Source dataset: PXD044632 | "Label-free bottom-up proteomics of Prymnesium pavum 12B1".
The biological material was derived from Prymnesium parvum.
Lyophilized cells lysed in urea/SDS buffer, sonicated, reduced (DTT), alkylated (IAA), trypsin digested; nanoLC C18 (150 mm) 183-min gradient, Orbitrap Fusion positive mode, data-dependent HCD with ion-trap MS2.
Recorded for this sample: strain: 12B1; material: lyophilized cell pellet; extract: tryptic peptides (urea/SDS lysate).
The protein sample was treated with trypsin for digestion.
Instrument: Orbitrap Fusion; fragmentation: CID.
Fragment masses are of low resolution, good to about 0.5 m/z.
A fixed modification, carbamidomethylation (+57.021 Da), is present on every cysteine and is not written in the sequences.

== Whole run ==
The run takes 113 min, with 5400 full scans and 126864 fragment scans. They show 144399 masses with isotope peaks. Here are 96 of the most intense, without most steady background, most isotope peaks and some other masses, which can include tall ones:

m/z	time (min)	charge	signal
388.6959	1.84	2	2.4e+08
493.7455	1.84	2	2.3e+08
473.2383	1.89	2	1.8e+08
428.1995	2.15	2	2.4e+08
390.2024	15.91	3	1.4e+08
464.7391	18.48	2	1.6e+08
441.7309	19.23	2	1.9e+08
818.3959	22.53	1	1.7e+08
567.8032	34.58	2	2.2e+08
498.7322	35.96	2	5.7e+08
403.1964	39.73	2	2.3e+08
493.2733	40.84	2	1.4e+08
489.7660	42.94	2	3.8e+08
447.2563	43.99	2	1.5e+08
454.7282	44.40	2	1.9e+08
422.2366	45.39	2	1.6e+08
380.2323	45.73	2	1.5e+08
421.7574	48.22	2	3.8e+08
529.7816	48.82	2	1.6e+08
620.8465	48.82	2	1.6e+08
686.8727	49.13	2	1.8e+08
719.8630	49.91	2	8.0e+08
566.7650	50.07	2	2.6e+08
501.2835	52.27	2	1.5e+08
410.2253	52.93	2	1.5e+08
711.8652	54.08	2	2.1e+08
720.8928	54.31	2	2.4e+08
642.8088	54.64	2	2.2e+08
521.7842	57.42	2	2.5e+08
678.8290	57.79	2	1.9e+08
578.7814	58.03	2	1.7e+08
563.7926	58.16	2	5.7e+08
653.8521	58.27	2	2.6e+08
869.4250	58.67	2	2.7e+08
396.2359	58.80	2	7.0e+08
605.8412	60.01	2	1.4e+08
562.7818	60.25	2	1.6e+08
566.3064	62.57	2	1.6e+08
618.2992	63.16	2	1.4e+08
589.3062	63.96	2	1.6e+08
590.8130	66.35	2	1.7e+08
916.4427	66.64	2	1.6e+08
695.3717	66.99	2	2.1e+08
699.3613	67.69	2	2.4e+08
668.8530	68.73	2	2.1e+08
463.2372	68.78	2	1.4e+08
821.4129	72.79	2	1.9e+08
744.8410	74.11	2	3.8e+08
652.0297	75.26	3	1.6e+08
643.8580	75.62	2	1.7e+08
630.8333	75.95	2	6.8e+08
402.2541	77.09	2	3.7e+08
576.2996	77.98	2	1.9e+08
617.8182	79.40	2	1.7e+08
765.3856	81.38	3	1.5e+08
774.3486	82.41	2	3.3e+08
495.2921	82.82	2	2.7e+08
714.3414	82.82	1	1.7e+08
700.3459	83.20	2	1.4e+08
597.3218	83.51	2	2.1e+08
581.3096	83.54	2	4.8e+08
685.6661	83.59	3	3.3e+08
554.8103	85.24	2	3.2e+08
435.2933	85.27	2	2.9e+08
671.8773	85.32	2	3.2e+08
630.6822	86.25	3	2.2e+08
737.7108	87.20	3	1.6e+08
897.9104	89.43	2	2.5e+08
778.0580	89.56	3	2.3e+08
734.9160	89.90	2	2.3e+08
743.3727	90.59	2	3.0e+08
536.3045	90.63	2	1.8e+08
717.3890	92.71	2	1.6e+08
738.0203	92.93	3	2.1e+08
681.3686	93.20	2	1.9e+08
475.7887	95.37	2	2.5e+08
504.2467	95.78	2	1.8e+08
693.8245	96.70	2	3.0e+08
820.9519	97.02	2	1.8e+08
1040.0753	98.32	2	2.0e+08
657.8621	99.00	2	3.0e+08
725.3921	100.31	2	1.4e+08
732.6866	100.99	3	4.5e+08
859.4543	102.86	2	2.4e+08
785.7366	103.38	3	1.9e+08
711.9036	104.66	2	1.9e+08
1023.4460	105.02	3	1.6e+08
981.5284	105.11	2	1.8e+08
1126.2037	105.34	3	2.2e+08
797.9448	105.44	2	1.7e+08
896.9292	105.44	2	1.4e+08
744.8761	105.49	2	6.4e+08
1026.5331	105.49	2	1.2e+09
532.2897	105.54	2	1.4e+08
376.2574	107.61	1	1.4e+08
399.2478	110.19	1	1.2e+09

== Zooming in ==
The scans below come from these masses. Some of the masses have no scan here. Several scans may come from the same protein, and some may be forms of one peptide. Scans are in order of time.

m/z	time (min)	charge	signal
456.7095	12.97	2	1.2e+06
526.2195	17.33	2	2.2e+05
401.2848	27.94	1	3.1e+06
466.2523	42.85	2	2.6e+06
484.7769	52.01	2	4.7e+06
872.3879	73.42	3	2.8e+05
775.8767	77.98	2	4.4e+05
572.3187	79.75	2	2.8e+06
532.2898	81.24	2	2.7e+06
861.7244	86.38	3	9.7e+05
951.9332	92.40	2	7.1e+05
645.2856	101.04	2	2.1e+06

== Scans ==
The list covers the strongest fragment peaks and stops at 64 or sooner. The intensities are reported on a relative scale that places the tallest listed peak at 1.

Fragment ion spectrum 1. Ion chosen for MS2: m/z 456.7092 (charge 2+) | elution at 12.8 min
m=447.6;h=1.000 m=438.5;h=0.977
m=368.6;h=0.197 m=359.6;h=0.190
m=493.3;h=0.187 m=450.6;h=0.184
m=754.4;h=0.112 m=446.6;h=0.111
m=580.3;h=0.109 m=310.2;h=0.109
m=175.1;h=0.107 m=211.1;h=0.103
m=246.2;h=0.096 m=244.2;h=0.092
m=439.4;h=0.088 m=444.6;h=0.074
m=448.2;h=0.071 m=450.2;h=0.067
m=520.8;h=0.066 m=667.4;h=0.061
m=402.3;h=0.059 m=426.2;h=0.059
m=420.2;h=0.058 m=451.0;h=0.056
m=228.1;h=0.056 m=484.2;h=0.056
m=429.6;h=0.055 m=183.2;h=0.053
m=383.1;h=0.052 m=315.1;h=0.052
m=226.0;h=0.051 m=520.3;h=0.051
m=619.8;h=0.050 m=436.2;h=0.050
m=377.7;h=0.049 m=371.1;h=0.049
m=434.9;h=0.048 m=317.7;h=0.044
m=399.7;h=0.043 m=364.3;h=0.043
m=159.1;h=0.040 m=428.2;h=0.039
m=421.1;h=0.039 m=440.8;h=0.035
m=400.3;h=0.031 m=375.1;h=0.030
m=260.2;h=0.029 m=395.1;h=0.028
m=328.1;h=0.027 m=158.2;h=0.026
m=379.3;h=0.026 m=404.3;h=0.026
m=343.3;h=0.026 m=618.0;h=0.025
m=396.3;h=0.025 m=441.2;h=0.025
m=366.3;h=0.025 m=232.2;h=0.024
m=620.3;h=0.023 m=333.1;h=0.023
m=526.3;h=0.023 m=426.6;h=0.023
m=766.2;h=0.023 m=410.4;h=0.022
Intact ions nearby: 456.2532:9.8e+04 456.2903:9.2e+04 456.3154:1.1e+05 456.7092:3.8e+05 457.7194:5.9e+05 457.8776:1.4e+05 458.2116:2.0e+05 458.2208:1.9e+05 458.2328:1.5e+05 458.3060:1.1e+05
Suggested sequence: ASSSSGGFGR, 0.99
From: Signal recognition particle SRP54 subunit M-domain domain-containing protein (AB1Y20_005042, A0AB34J5D7)
Peak labels: {"b2": 159.1, "y1": 175.1, "b3-H2O": 228.1, "y2": 232.2, "b3": 246.2, "b4-H2O": 315.1, "b4": 333.1, "y3": 379.3, "b5-H2O": 402.3, "b5": 420.2, "p-H2O²⁺": 447.6, "y5": 493.3, "y6": 580.3, "y7": 667.4, "y8": 754.4}

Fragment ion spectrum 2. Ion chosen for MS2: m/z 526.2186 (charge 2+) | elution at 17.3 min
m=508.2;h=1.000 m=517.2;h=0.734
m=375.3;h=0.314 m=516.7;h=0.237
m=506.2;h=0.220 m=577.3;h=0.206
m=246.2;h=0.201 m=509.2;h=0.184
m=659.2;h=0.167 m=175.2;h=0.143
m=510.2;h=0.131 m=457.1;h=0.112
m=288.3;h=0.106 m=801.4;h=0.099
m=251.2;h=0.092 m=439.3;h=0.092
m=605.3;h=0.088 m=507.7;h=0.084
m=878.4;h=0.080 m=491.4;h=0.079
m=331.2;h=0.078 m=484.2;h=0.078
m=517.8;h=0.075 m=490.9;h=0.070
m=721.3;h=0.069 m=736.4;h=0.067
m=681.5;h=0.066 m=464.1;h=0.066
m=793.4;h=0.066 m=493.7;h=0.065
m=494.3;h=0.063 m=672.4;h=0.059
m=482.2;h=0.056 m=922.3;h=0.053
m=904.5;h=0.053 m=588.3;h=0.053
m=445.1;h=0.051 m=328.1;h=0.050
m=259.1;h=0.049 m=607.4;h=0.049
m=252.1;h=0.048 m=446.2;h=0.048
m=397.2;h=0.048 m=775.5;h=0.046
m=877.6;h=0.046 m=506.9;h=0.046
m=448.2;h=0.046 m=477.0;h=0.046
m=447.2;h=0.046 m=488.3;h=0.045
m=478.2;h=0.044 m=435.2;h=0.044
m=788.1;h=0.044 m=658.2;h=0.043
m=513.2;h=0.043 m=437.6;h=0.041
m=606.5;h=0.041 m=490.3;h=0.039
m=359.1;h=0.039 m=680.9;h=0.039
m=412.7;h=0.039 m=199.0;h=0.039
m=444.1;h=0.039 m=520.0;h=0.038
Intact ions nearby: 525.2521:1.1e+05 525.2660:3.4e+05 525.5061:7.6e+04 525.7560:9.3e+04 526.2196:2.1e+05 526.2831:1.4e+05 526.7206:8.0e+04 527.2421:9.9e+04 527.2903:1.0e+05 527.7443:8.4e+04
Suggested sequence: EESEAMEAR, 0.99
From: Signal recognition particle SRP54 subunit M-domain domain-containing protein (AB1Y20_005042, A0AB34J5D7)
Peak labels: {"y1": 175.2, "y2": 246.2, "b2": 259.1, "b3-H2O": 328.1, "y3": 375.3, "y7²⁺": 397.2, "y4-H2O": 488.3, "y4": 506.2, "p-H2O²⁺": 517.2, "y5": 577.3, "b6-H2O": 659.2, "y7": 793.4, "y8": 922.3}

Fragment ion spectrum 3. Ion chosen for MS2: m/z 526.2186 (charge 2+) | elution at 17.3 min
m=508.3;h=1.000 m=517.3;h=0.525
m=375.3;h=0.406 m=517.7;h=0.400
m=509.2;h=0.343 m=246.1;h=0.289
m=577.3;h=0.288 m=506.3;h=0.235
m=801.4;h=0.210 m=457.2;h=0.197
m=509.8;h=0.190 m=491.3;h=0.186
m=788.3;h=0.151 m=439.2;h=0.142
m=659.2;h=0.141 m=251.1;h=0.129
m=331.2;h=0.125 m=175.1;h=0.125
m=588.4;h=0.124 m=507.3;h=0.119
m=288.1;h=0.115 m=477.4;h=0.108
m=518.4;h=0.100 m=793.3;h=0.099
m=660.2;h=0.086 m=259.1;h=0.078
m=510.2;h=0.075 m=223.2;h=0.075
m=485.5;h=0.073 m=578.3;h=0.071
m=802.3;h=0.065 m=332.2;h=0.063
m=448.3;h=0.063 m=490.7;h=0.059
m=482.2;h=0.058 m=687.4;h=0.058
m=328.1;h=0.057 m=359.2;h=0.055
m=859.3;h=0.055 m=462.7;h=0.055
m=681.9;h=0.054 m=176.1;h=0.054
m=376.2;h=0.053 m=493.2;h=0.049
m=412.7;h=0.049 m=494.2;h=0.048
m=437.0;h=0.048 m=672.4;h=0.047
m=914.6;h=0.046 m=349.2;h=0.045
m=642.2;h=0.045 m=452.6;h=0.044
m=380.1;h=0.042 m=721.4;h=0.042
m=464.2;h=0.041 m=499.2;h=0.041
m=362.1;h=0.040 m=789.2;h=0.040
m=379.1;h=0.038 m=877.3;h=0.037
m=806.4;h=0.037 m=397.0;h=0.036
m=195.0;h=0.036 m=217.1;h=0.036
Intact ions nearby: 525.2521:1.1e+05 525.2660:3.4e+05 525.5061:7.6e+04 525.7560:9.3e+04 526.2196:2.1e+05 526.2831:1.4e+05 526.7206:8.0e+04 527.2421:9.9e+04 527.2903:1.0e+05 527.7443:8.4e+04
The same precursor as scan 2 and at about the same time. Shared peaks include scan 2's b2, y1, y2, y3, y4, y5 and y7.
Suggested sequence: EESEAMEAR, 0.99
From: Signal recognition particle SRP54 subunit M-domain domain-containing protein (AB1Y20_005042, A0AB34J5D7)
Peak labels: {"y1": 175.1, "y2": 246.1, "b2": 259.1, "b3-H2O": 328.1, "y3": 375.3, "y3 M+1": 376.2, "b4-H2O": 457.2, "y4": 506.3, "p-H2O²⁺": 517.3, "y5": 577.3, "y5 M+1": 578.3, "b6-H2O": 659.2, "b7-H2O": 788.3, "b7-H2O M+1": 789.2, "y7": 793.3, "b7": 806.4, "b8-H2O": 859.3, "b8": 877.3}

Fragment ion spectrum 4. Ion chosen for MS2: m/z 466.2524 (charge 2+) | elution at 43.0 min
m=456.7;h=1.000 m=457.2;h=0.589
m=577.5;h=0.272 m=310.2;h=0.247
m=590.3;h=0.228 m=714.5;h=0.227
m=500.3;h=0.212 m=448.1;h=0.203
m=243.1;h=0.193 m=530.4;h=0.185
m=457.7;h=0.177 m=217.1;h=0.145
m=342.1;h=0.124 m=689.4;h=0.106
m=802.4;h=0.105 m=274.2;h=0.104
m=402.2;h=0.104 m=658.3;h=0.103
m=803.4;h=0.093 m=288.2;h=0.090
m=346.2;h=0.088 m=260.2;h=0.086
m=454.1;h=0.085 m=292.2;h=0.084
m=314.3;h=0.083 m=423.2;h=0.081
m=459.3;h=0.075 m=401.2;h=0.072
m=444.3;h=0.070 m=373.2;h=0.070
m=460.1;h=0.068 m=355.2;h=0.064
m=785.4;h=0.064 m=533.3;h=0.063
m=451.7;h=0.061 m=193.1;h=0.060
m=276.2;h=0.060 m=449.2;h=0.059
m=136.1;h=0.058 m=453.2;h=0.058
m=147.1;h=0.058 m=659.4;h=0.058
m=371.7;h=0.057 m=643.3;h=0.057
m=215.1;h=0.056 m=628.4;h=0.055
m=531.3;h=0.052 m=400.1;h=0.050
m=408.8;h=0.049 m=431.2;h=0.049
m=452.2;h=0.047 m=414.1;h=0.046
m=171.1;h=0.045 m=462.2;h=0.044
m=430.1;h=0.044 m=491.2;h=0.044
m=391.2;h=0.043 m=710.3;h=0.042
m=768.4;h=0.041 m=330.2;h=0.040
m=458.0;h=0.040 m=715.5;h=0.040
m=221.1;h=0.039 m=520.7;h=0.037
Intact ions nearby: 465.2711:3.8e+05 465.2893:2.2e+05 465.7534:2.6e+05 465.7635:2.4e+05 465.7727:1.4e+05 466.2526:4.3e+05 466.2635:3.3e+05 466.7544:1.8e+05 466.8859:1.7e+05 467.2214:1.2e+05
Suggested sequence: AGNVQAMLK, 0.99
From: Signal recognition particle SRP54 subunit M-domain domain-containing protein (AB1Y20_005042, A0AB34J5D7)
Peak labels: {"y1": 147.1, "a3": 215.1, "b3": 243.1, "y2": 260.2, "b4": 342.1, "y3-H2O": 373.2, "y3": 391.2, "y7²⁺": 402.2, "y4-H2O": 444.3, "b5-H2O": 452.2, "b5-NH3": 453.2, "p-H2O²⁺": 457.2, "y4": 462.2, "y5": 590.3, "y6": 689.4, "b8-NH3": 768.4, "b8": 785.4, "y7": 803.4}

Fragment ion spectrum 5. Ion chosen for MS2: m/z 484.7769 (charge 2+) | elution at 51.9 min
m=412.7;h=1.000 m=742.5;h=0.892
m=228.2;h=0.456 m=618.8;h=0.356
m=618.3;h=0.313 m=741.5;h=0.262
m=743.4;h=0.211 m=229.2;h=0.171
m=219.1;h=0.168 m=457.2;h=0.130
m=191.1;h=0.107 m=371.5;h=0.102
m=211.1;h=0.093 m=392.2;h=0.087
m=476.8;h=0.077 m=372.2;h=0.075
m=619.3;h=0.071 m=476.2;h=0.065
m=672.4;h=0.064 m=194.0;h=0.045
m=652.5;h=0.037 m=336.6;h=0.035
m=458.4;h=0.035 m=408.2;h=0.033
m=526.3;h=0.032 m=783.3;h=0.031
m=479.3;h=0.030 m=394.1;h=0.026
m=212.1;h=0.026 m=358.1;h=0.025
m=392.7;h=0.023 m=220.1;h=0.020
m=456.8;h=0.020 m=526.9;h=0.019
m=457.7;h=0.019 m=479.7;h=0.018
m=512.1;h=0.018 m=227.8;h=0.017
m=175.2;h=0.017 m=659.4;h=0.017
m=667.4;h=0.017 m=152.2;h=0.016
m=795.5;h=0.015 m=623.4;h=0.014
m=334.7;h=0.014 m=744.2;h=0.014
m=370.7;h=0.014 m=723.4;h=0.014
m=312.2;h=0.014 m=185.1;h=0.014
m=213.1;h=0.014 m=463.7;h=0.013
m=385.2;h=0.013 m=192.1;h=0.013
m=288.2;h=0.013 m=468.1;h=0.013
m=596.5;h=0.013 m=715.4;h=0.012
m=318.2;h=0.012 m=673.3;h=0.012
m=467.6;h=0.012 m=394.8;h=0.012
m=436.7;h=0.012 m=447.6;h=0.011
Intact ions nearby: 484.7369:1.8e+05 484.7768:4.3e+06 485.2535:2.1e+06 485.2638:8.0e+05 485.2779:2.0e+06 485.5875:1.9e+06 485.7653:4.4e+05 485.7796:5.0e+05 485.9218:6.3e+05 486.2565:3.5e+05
Suggested sequence: no confident match

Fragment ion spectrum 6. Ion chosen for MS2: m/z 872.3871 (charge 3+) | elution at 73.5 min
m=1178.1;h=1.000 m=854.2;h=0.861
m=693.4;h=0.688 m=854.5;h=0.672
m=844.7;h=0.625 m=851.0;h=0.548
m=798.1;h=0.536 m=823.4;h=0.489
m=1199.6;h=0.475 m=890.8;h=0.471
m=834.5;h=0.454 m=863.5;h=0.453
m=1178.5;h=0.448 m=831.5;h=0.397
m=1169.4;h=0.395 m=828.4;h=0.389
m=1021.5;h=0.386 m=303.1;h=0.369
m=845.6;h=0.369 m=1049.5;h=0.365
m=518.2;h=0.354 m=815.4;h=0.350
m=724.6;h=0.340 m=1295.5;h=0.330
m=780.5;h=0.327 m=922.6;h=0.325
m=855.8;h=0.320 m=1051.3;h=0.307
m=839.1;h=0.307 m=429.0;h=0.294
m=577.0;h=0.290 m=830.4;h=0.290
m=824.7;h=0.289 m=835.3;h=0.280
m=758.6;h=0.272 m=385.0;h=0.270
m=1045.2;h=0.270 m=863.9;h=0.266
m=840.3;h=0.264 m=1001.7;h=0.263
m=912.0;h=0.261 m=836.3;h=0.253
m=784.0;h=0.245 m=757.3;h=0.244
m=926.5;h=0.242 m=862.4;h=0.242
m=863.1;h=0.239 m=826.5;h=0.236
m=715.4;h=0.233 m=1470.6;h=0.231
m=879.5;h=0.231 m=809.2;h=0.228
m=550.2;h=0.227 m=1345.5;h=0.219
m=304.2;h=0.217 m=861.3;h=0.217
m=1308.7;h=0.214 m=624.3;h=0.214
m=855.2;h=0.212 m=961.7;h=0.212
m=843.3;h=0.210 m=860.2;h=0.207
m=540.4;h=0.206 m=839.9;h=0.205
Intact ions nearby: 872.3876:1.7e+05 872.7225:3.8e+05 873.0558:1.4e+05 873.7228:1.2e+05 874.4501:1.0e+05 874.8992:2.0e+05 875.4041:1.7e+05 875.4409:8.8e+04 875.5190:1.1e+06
Suggested sequence: LM[Oxidation]EQM[Oxidation]GLGEGSGLTKEESEAMEAR, 0.90
From: Signal recognition particle SRP54 subunit M-domain domain-containing protein (AB1Y20_005042, A0AB34J5D7)
Peak labels: {"b4": 518.2, "y15²⁺": 798.1, "y16²⁺": 862.4, "y17²⁺": 890.8, "b17²⁺": 912.0, "y8": 922.6, "b9": 1021.5, "y20²⁺": 1049.5, "y9": 1051.3, "y22²⁺": 1178.1}

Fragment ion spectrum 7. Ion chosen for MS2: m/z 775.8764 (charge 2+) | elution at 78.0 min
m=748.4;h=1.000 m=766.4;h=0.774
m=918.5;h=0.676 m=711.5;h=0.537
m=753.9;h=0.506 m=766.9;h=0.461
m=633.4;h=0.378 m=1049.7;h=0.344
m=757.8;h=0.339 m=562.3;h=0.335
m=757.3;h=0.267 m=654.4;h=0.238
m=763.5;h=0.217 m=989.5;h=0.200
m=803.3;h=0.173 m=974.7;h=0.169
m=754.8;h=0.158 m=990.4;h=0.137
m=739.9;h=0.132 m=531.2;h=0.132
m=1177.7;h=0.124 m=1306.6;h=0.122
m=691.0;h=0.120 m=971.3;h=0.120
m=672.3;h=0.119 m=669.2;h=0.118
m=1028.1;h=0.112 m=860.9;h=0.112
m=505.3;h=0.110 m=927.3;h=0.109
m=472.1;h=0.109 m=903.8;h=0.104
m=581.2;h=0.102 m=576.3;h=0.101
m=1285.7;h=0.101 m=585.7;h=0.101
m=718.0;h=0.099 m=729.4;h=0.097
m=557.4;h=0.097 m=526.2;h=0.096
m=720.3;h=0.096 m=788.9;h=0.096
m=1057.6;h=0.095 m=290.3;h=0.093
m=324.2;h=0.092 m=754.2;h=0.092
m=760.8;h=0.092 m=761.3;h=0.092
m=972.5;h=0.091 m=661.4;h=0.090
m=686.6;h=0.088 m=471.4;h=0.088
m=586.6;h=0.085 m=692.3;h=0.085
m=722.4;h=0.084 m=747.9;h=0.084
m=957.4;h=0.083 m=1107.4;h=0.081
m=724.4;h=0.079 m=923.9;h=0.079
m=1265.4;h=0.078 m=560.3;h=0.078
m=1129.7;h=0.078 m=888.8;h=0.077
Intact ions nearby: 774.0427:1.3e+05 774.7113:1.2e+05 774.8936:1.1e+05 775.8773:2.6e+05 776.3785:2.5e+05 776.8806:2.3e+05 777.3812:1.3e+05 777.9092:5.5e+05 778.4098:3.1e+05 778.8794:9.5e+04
Suggested sequence: LMEQMGLGEGSGLTK, 0.99
From: Signal recognition particle SRP54 subunit M-domain domain-containing protein (AB1Y20_005042, A0AB34J5D7)
Peak labels: {"y5": 505.3, "y6": 562.3, "b5": 633.4, "b6-H2O": 672.3, "y8": 748.4, "p-H2O²⁺": 766.4, "b7": 803.3, "y10": 918.5, "b9": 989.5, "b9 M+1": 990.4, "y11": 1049.7, "y12": 1177.7, "b13-H2O": 1285.7, "y13": 1306.6}

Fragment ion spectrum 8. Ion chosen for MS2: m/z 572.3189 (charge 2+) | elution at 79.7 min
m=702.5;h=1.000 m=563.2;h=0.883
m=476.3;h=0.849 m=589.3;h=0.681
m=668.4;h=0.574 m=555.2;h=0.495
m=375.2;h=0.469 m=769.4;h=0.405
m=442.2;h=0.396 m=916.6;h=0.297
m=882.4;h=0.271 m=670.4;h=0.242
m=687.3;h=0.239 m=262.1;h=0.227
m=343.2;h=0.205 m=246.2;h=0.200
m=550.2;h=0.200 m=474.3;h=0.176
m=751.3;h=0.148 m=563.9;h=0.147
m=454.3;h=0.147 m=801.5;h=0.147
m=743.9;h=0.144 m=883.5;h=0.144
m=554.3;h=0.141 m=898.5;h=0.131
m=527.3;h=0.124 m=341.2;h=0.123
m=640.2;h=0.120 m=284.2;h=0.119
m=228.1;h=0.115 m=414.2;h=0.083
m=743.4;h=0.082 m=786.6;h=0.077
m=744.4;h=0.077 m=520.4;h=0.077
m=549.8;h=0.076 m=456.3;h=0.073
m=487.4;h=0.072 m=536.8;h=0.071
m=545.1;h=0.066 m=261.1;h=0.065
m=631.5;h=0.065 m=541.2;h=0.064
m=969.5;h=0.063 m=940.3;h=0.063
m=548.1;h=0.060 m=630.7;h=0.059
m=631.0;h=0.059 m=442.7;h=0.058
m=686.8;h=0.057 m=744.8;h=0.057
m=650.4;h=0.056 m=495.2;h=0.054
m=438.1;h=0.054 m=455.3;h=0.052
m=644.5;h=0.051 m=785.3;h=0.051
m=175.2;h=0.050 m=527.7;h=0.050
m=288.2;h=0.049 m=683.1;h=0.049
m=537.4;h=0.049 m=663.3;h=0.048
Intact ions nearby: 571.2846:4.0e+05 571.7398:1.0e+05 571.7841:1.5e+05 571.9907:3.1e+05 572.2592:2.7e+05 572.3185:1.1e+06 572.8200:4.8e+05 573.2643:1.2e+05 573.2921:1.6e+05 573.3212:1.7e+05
Suggested sequence: AGVDVLLTEAR, 0.99
From: Protoporphyrinogen oxidase (AB1Y20_010338, A0AB34K745)
Peak labels: {"y1": 175.2, "b3": 228.1, "y2": 246.2, "b4": 343.2, "y3": 375.2, "b5": 442.2, "y4": 476.3, "a6": 527.3, "y10²⁺": 536.8, "b6-H2O": 537.4, "b6": 555.2, "p-H2O²⁺": 563.2, "y5": 589.3, "b7-H2O": 650.4, "b7": 668.4, "y6": 702.5, "b8": 769.4, "y7": 801.5, "b9 or y8-H2O": 898.5, "y8": 916.6, "b10": 969.5}

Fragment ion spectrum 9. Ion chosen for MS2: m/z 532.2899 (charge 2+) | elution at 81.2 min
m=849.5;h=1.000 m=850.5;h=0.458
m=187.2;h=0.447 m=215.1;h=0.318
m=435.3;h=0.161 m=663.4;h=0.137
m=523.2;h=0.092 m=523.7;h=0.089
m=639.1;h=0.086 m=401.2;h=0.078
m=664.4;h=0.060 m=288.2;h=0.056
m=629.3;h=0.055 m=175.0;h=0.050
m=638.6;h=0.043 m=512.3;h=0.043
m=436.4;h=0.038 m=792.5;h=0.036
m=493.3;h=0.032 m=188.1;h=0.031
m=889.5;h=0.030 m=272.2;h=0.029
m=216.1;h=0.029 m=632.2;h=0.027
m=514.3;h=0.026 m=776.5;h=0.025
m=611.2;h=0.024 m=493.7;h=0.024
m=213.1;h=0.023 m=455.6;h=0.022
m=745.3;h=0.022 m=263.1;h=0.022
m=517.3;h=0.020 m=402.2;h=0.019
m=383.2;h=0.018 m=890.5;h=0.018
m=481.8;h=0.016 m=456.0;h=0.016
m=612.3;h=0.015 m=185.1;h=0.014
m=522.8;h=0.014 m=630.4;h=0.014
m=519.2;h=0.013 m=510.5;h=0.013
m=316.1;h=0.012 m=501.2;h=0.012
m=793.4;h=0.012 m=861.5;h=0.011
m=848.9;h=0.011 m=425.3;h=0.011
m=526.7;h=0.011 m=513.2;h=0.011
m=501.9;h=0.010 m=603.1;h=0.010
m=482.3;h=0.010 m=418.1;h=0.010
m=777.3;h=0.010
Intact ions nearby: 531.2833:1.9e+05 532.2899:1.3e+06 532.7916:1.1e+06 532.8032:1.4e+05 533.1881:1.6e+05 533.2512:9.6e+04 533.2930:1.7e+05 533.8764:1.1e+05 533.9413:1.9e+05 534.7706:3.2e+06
Suggested sequence: TLGEEVFLR, 0.99
From: Protoporphyrinogen oxidase (AB1Y20_010338, A0AB34K745)
Peak labels: {"y1": 175.0, "a2": 187.2, "b2": 215.1, "b3": 272.2, "y2": 288.2, "b4": 401.2, "b4 M+1": 402.2, "y3": 435.3, "y3 M+1": 436.4, "b5-H2O": 512.3, "b5-H2O M+1": 513.2, "y4-NH3": 517.3, "p-H2O²⁺": 523.2, "b6-H2O": 611.2, "b6": 629.3, "b6 M+1": 630.4, "y5": 663.4, "y5 M+1": 664.4, "b7": 776.5, "b7 M+1": 777.3, "y6": 792.5, "y6 M+1": 793.4, "y7": 849.5, "y7 M+1": 850.5, "b8": 889.5, "b8 M+1": 890.5}

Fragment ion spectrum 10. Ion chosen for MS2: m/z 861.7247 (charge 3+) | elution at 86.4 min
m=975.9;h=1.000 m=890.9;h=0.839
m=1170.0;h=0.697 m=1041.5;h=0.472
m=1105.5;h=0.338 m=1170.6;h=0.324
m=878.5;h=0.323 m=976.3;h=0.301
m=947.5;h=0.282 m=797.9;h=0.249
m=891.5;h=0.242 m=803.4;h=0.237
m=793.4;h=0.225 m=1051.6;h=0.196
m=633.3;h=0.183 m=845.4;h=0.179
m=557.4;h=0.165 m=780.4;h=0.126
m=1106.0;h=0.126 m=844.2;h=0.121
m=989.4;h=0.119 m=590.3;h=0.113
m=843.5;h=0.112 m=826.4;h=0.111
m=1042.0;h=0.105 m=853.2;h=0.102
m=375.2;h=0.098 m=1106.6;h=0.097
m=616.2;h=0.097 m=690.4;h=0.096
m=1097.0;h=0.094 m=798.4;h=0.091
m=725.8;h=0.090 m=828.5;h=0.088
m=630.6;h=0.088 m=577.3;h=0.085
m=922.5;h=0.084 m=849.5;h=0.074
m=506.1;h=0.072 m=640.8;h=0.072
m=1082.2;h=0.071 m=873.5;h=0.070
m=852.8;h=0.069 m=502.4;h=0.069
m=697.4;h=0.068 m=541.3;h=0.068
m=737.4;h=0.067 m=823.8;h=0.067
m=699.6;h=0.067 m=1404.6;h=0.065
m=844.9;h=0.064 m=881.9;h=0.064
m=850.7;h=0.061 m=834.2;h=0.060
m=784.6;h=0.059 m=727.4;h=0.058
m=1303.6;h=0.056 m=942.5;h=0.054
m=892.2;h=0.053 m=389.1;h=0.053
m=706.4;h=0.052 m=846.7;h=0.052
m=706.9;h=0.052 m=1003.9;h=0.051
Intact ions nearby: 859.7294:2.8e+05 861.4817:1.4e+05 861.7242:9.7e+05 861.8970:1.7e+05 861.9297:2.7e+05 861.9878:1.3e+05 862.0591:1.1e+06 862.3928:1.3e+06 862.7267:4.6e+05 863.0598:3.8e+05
Compared with scan 6, the neutral mass is about 31.99 Da lighter. The peaks in common include that scan's y8, y9, y15²⁺ and y17²⁺. Shifted by that mass: scan 6's b9 to 989.4.
Suggested sequence: LMEQMGLGEGSGLTKEESEAMEAR, 0.99
From: Signal recognition particle SRP54 subunit M-domain domain-containing protein (AB1Y20_005042, A0AB34J5D7)
Peak labels: {"y3": 375.2, "y4": 506.1, "y5": 577.3, "y10²⁺": 590.3, "b5-NH3": 616.2, "b5": 633.3, "y11²⁺": 640.8, "b6": 690.4, "y12²⁺": 697.4, "y6": 706.4, "y13²⁺": 725.8, "y22³⁺": 780.4, "y7": 793.4, "y15²⁺": 797.9, "b7": 803.4, "y17-H2O²⁺": 881.9, "y17²⁺": 890.9, "y8": 922.5, "y18²⁺": 947.5, "y19²⁺": 975.9, "b9": 989.4, "b19²⁺": 1003.9, "y20²⁺": 1041.5, "y9": 1051.6, "y22²⁺ or b22²⁺": 1170.0, "b13": 1303.6, "b14": 1404.6}

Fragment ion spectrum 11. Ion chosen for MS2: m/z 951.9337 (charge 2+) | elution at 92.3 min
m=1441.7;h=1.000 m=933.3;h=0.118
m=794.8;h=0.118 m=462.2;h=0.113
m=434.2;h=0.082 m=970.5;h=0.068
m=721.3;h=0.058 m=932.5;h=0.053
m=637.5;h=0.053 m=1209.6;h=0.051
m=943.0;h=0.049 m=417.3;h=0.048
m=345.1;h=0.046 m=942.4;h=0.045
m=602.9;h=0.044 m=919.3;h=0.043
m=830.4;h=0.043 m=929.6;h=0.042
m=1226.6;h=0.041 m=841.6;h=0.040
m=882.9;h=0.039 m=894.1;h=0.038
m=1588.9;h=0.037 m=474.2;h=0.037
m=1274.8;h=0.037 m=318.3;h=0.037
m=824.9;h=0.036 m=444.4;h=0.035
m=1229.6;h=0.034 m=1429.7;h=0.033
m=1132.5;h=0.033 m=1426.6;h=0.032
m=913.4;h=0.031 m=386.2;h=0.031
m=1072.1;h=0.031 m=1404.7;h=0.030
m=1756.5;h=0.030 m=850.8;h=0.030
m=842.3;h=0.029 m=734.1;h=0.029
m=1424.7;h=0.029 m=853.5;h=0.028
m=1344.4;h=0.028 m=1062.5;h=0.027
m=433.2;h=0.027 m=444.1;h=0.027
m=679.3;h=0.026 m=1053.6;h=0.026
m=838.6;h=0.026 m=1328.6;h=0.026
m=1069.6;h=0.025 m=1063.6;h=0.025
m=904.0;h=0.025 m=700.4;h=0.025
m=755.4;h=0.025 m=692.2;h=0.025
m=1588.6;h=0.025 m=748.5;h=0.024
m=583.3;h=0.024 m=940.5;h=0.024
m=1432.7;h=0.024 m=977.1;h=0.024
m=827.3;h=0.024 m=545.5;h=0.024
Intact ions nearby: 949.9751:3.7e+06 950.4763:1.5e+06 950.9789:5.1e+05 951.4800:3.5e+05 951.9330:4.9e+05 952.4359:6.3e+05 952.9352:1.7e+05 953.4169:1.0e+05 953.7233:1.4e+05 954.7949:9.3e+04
Suggested sequence: SGVAFPDCVEFGYQQAK, 0.99
From: Protoporphyrinogen oxidase (AB1Y20_010338, A0AB34K745)
Peak labels: {"a5": 434.2, "b5-H2O": 444.4, "b5": 462.2, "y4": 474.2, "y5": 637.5, "y12²⁺": 721.3, "y13²⁺": 794.8, "y14²⁺": 830.4, "y7": 841.6, "b9": 933.3, "p-H2O²⁺": 943.0, "y8": 970.5, "b10": 1062.5, "y9": 1069.6, "b11": 1209.6, "y10": 1229.6, "y12-NH3": 1424.7, "b13": 1429.7, "y12": 1441.7, "y13": 1588.6}

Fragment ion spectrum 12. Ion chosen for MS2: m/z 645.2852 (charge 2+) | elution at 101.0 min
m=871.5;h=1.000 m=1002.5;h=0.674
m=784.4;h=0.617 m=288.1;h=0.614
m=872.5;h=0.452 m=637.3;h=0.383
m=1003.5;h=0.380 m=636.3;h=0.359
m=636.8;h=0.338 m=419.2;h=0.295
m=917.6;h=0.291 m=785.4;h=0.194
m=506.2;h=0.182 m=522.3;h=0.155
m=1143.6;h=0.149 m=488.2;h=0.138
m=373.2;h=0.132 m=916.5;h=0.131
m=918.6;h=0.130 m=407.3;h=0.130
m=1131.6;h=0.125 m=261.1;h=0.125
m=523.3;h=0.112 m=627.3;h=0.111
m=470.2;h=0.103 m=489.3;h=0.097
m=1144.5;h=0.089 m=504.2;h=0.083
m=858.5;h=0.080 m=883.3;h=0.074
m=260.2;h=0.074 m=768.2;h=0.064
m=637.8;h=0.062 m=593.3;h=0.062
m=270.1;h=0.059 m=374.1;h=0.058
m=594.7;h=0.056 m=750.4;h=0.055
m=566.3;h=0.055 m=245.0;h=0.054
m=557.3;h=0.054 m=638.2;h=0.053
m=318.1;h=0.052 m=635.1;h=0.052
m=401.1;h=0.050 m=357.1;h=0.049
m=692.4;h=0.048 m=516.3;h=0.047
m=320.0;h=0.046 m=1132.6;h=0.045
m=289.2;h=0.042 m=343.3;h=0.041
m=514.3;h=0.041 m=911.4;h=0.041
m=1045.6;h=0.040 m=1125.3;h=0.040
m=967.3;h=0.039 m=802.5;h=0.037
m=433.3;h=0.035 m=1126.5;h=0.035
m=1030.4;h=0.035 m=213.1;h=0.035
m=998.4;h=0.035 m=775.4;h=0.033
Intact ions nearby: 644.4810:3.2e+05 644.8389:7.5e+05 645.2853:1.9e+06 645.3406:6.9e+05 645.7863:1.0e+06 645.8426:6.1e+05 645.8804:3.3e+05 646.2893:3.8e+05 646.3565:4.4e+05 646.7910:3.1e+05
Suggested sequence: TGEMSFDDFLK, 0.99
From: Signal recognition particle SRP54 subunit M-domain domain-containing protein (AB1Y20_005042, A0AB34J5D7)
Peak labels: {"b3-H2O": 270.1, "b3": 288.1, "b4-H2O": 401.1, "y3": 407.3, "b4": 419.2, "b5-H2O": 488.2, "y4-H2O": 504.2, "b5": 506.2, "y4": 522.3, "y9²⁺": 566.3, "p-H2O²⁺": 636.3, "y5": 637.3, "b7-H2O": 750.4, "b7": 768.2, "y6": 784.4, "y6 M+1": 785.4, "y7": 871.5, "y7 M+1": 872.5, "b8": 883.3, "y8": 1002.5, "y8 M+1": 1003.5, "b9": 1030.4, "y9": 1131.6, "y9 M+1": 1132.6, "b10": 1143.6, "b10 M+1": 1144.5}

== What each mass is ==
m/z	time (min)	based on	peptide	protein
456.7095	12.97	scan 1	ASSSSGGFGR	Signal recognition particle SRP54 subunit M-domain domain-containing protein (A0AB34J5D7)
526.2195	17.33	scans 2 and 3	EESEAMEAR	Signal recognition particle SRP54 subunit M-domain domain-containing protein (A0AB34J5D7)
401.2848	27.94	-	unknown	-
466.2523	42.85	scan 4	AGNVQAMLK	Signal recognition particle SRP54 subunit M-domain domain-containing protein (A0AB34J5D7)
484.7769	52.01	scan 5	unknown	-
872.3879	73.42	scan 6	LM[Oxidation]EQM[Oxidation]GLGEGSGLTKEESEAMEAR	Signal recognition particle SRP54 subunit M-domain domain-containing protein (A0AB34J5D7)
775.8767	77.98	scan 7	LMEQMGLGEGSGLTK	Signal recognition particle SRP54 subunit M-domain domain-containing protein (A0AB34J5D7)
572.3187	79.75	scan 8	AGVDVLLTEAR	Protoporphyrinogen oxidase (A0AB34K745)
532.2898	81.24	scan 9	TLGEEVFLR	Protoporphyrinogen oxidase (A0AB34K745)
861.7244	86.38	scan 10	LMEQMGLGEGSGLTKEESEAMEAR	Signal recognition particle SRP54 subunit M-domain domain-containing protein (A0AB34J5D7)
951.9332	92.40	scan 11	SGVAFPDCVEFGYQQAK	Protoporphyrinogen oxidase (A0AB34K745)
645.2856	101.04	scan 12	TGEMSFDDFLK	Signal recognition particle SRP54 subunit M-domain domain-containing protein (A0AB34J5D7)

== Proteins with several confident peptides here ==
- Scans 1, 2, 3, 4, 6, 7, 10 and 12: 6 peptides of Signal recognition particle SRP54 subunit M-domain domain-containing protein (AB1Y20_005042, A0AB34J5D7). These scans cover residues 47-70, 73-83, 91-99 and 227-236 of its 237 residues.
- Scans 8, 9 and 11: 3 peptides of Protoporphyrinogen oxidase (AB1Y20_010338, A0AB34K745). These scans cover residues 84-94, 223-231 and 562-578 of its 587 residues.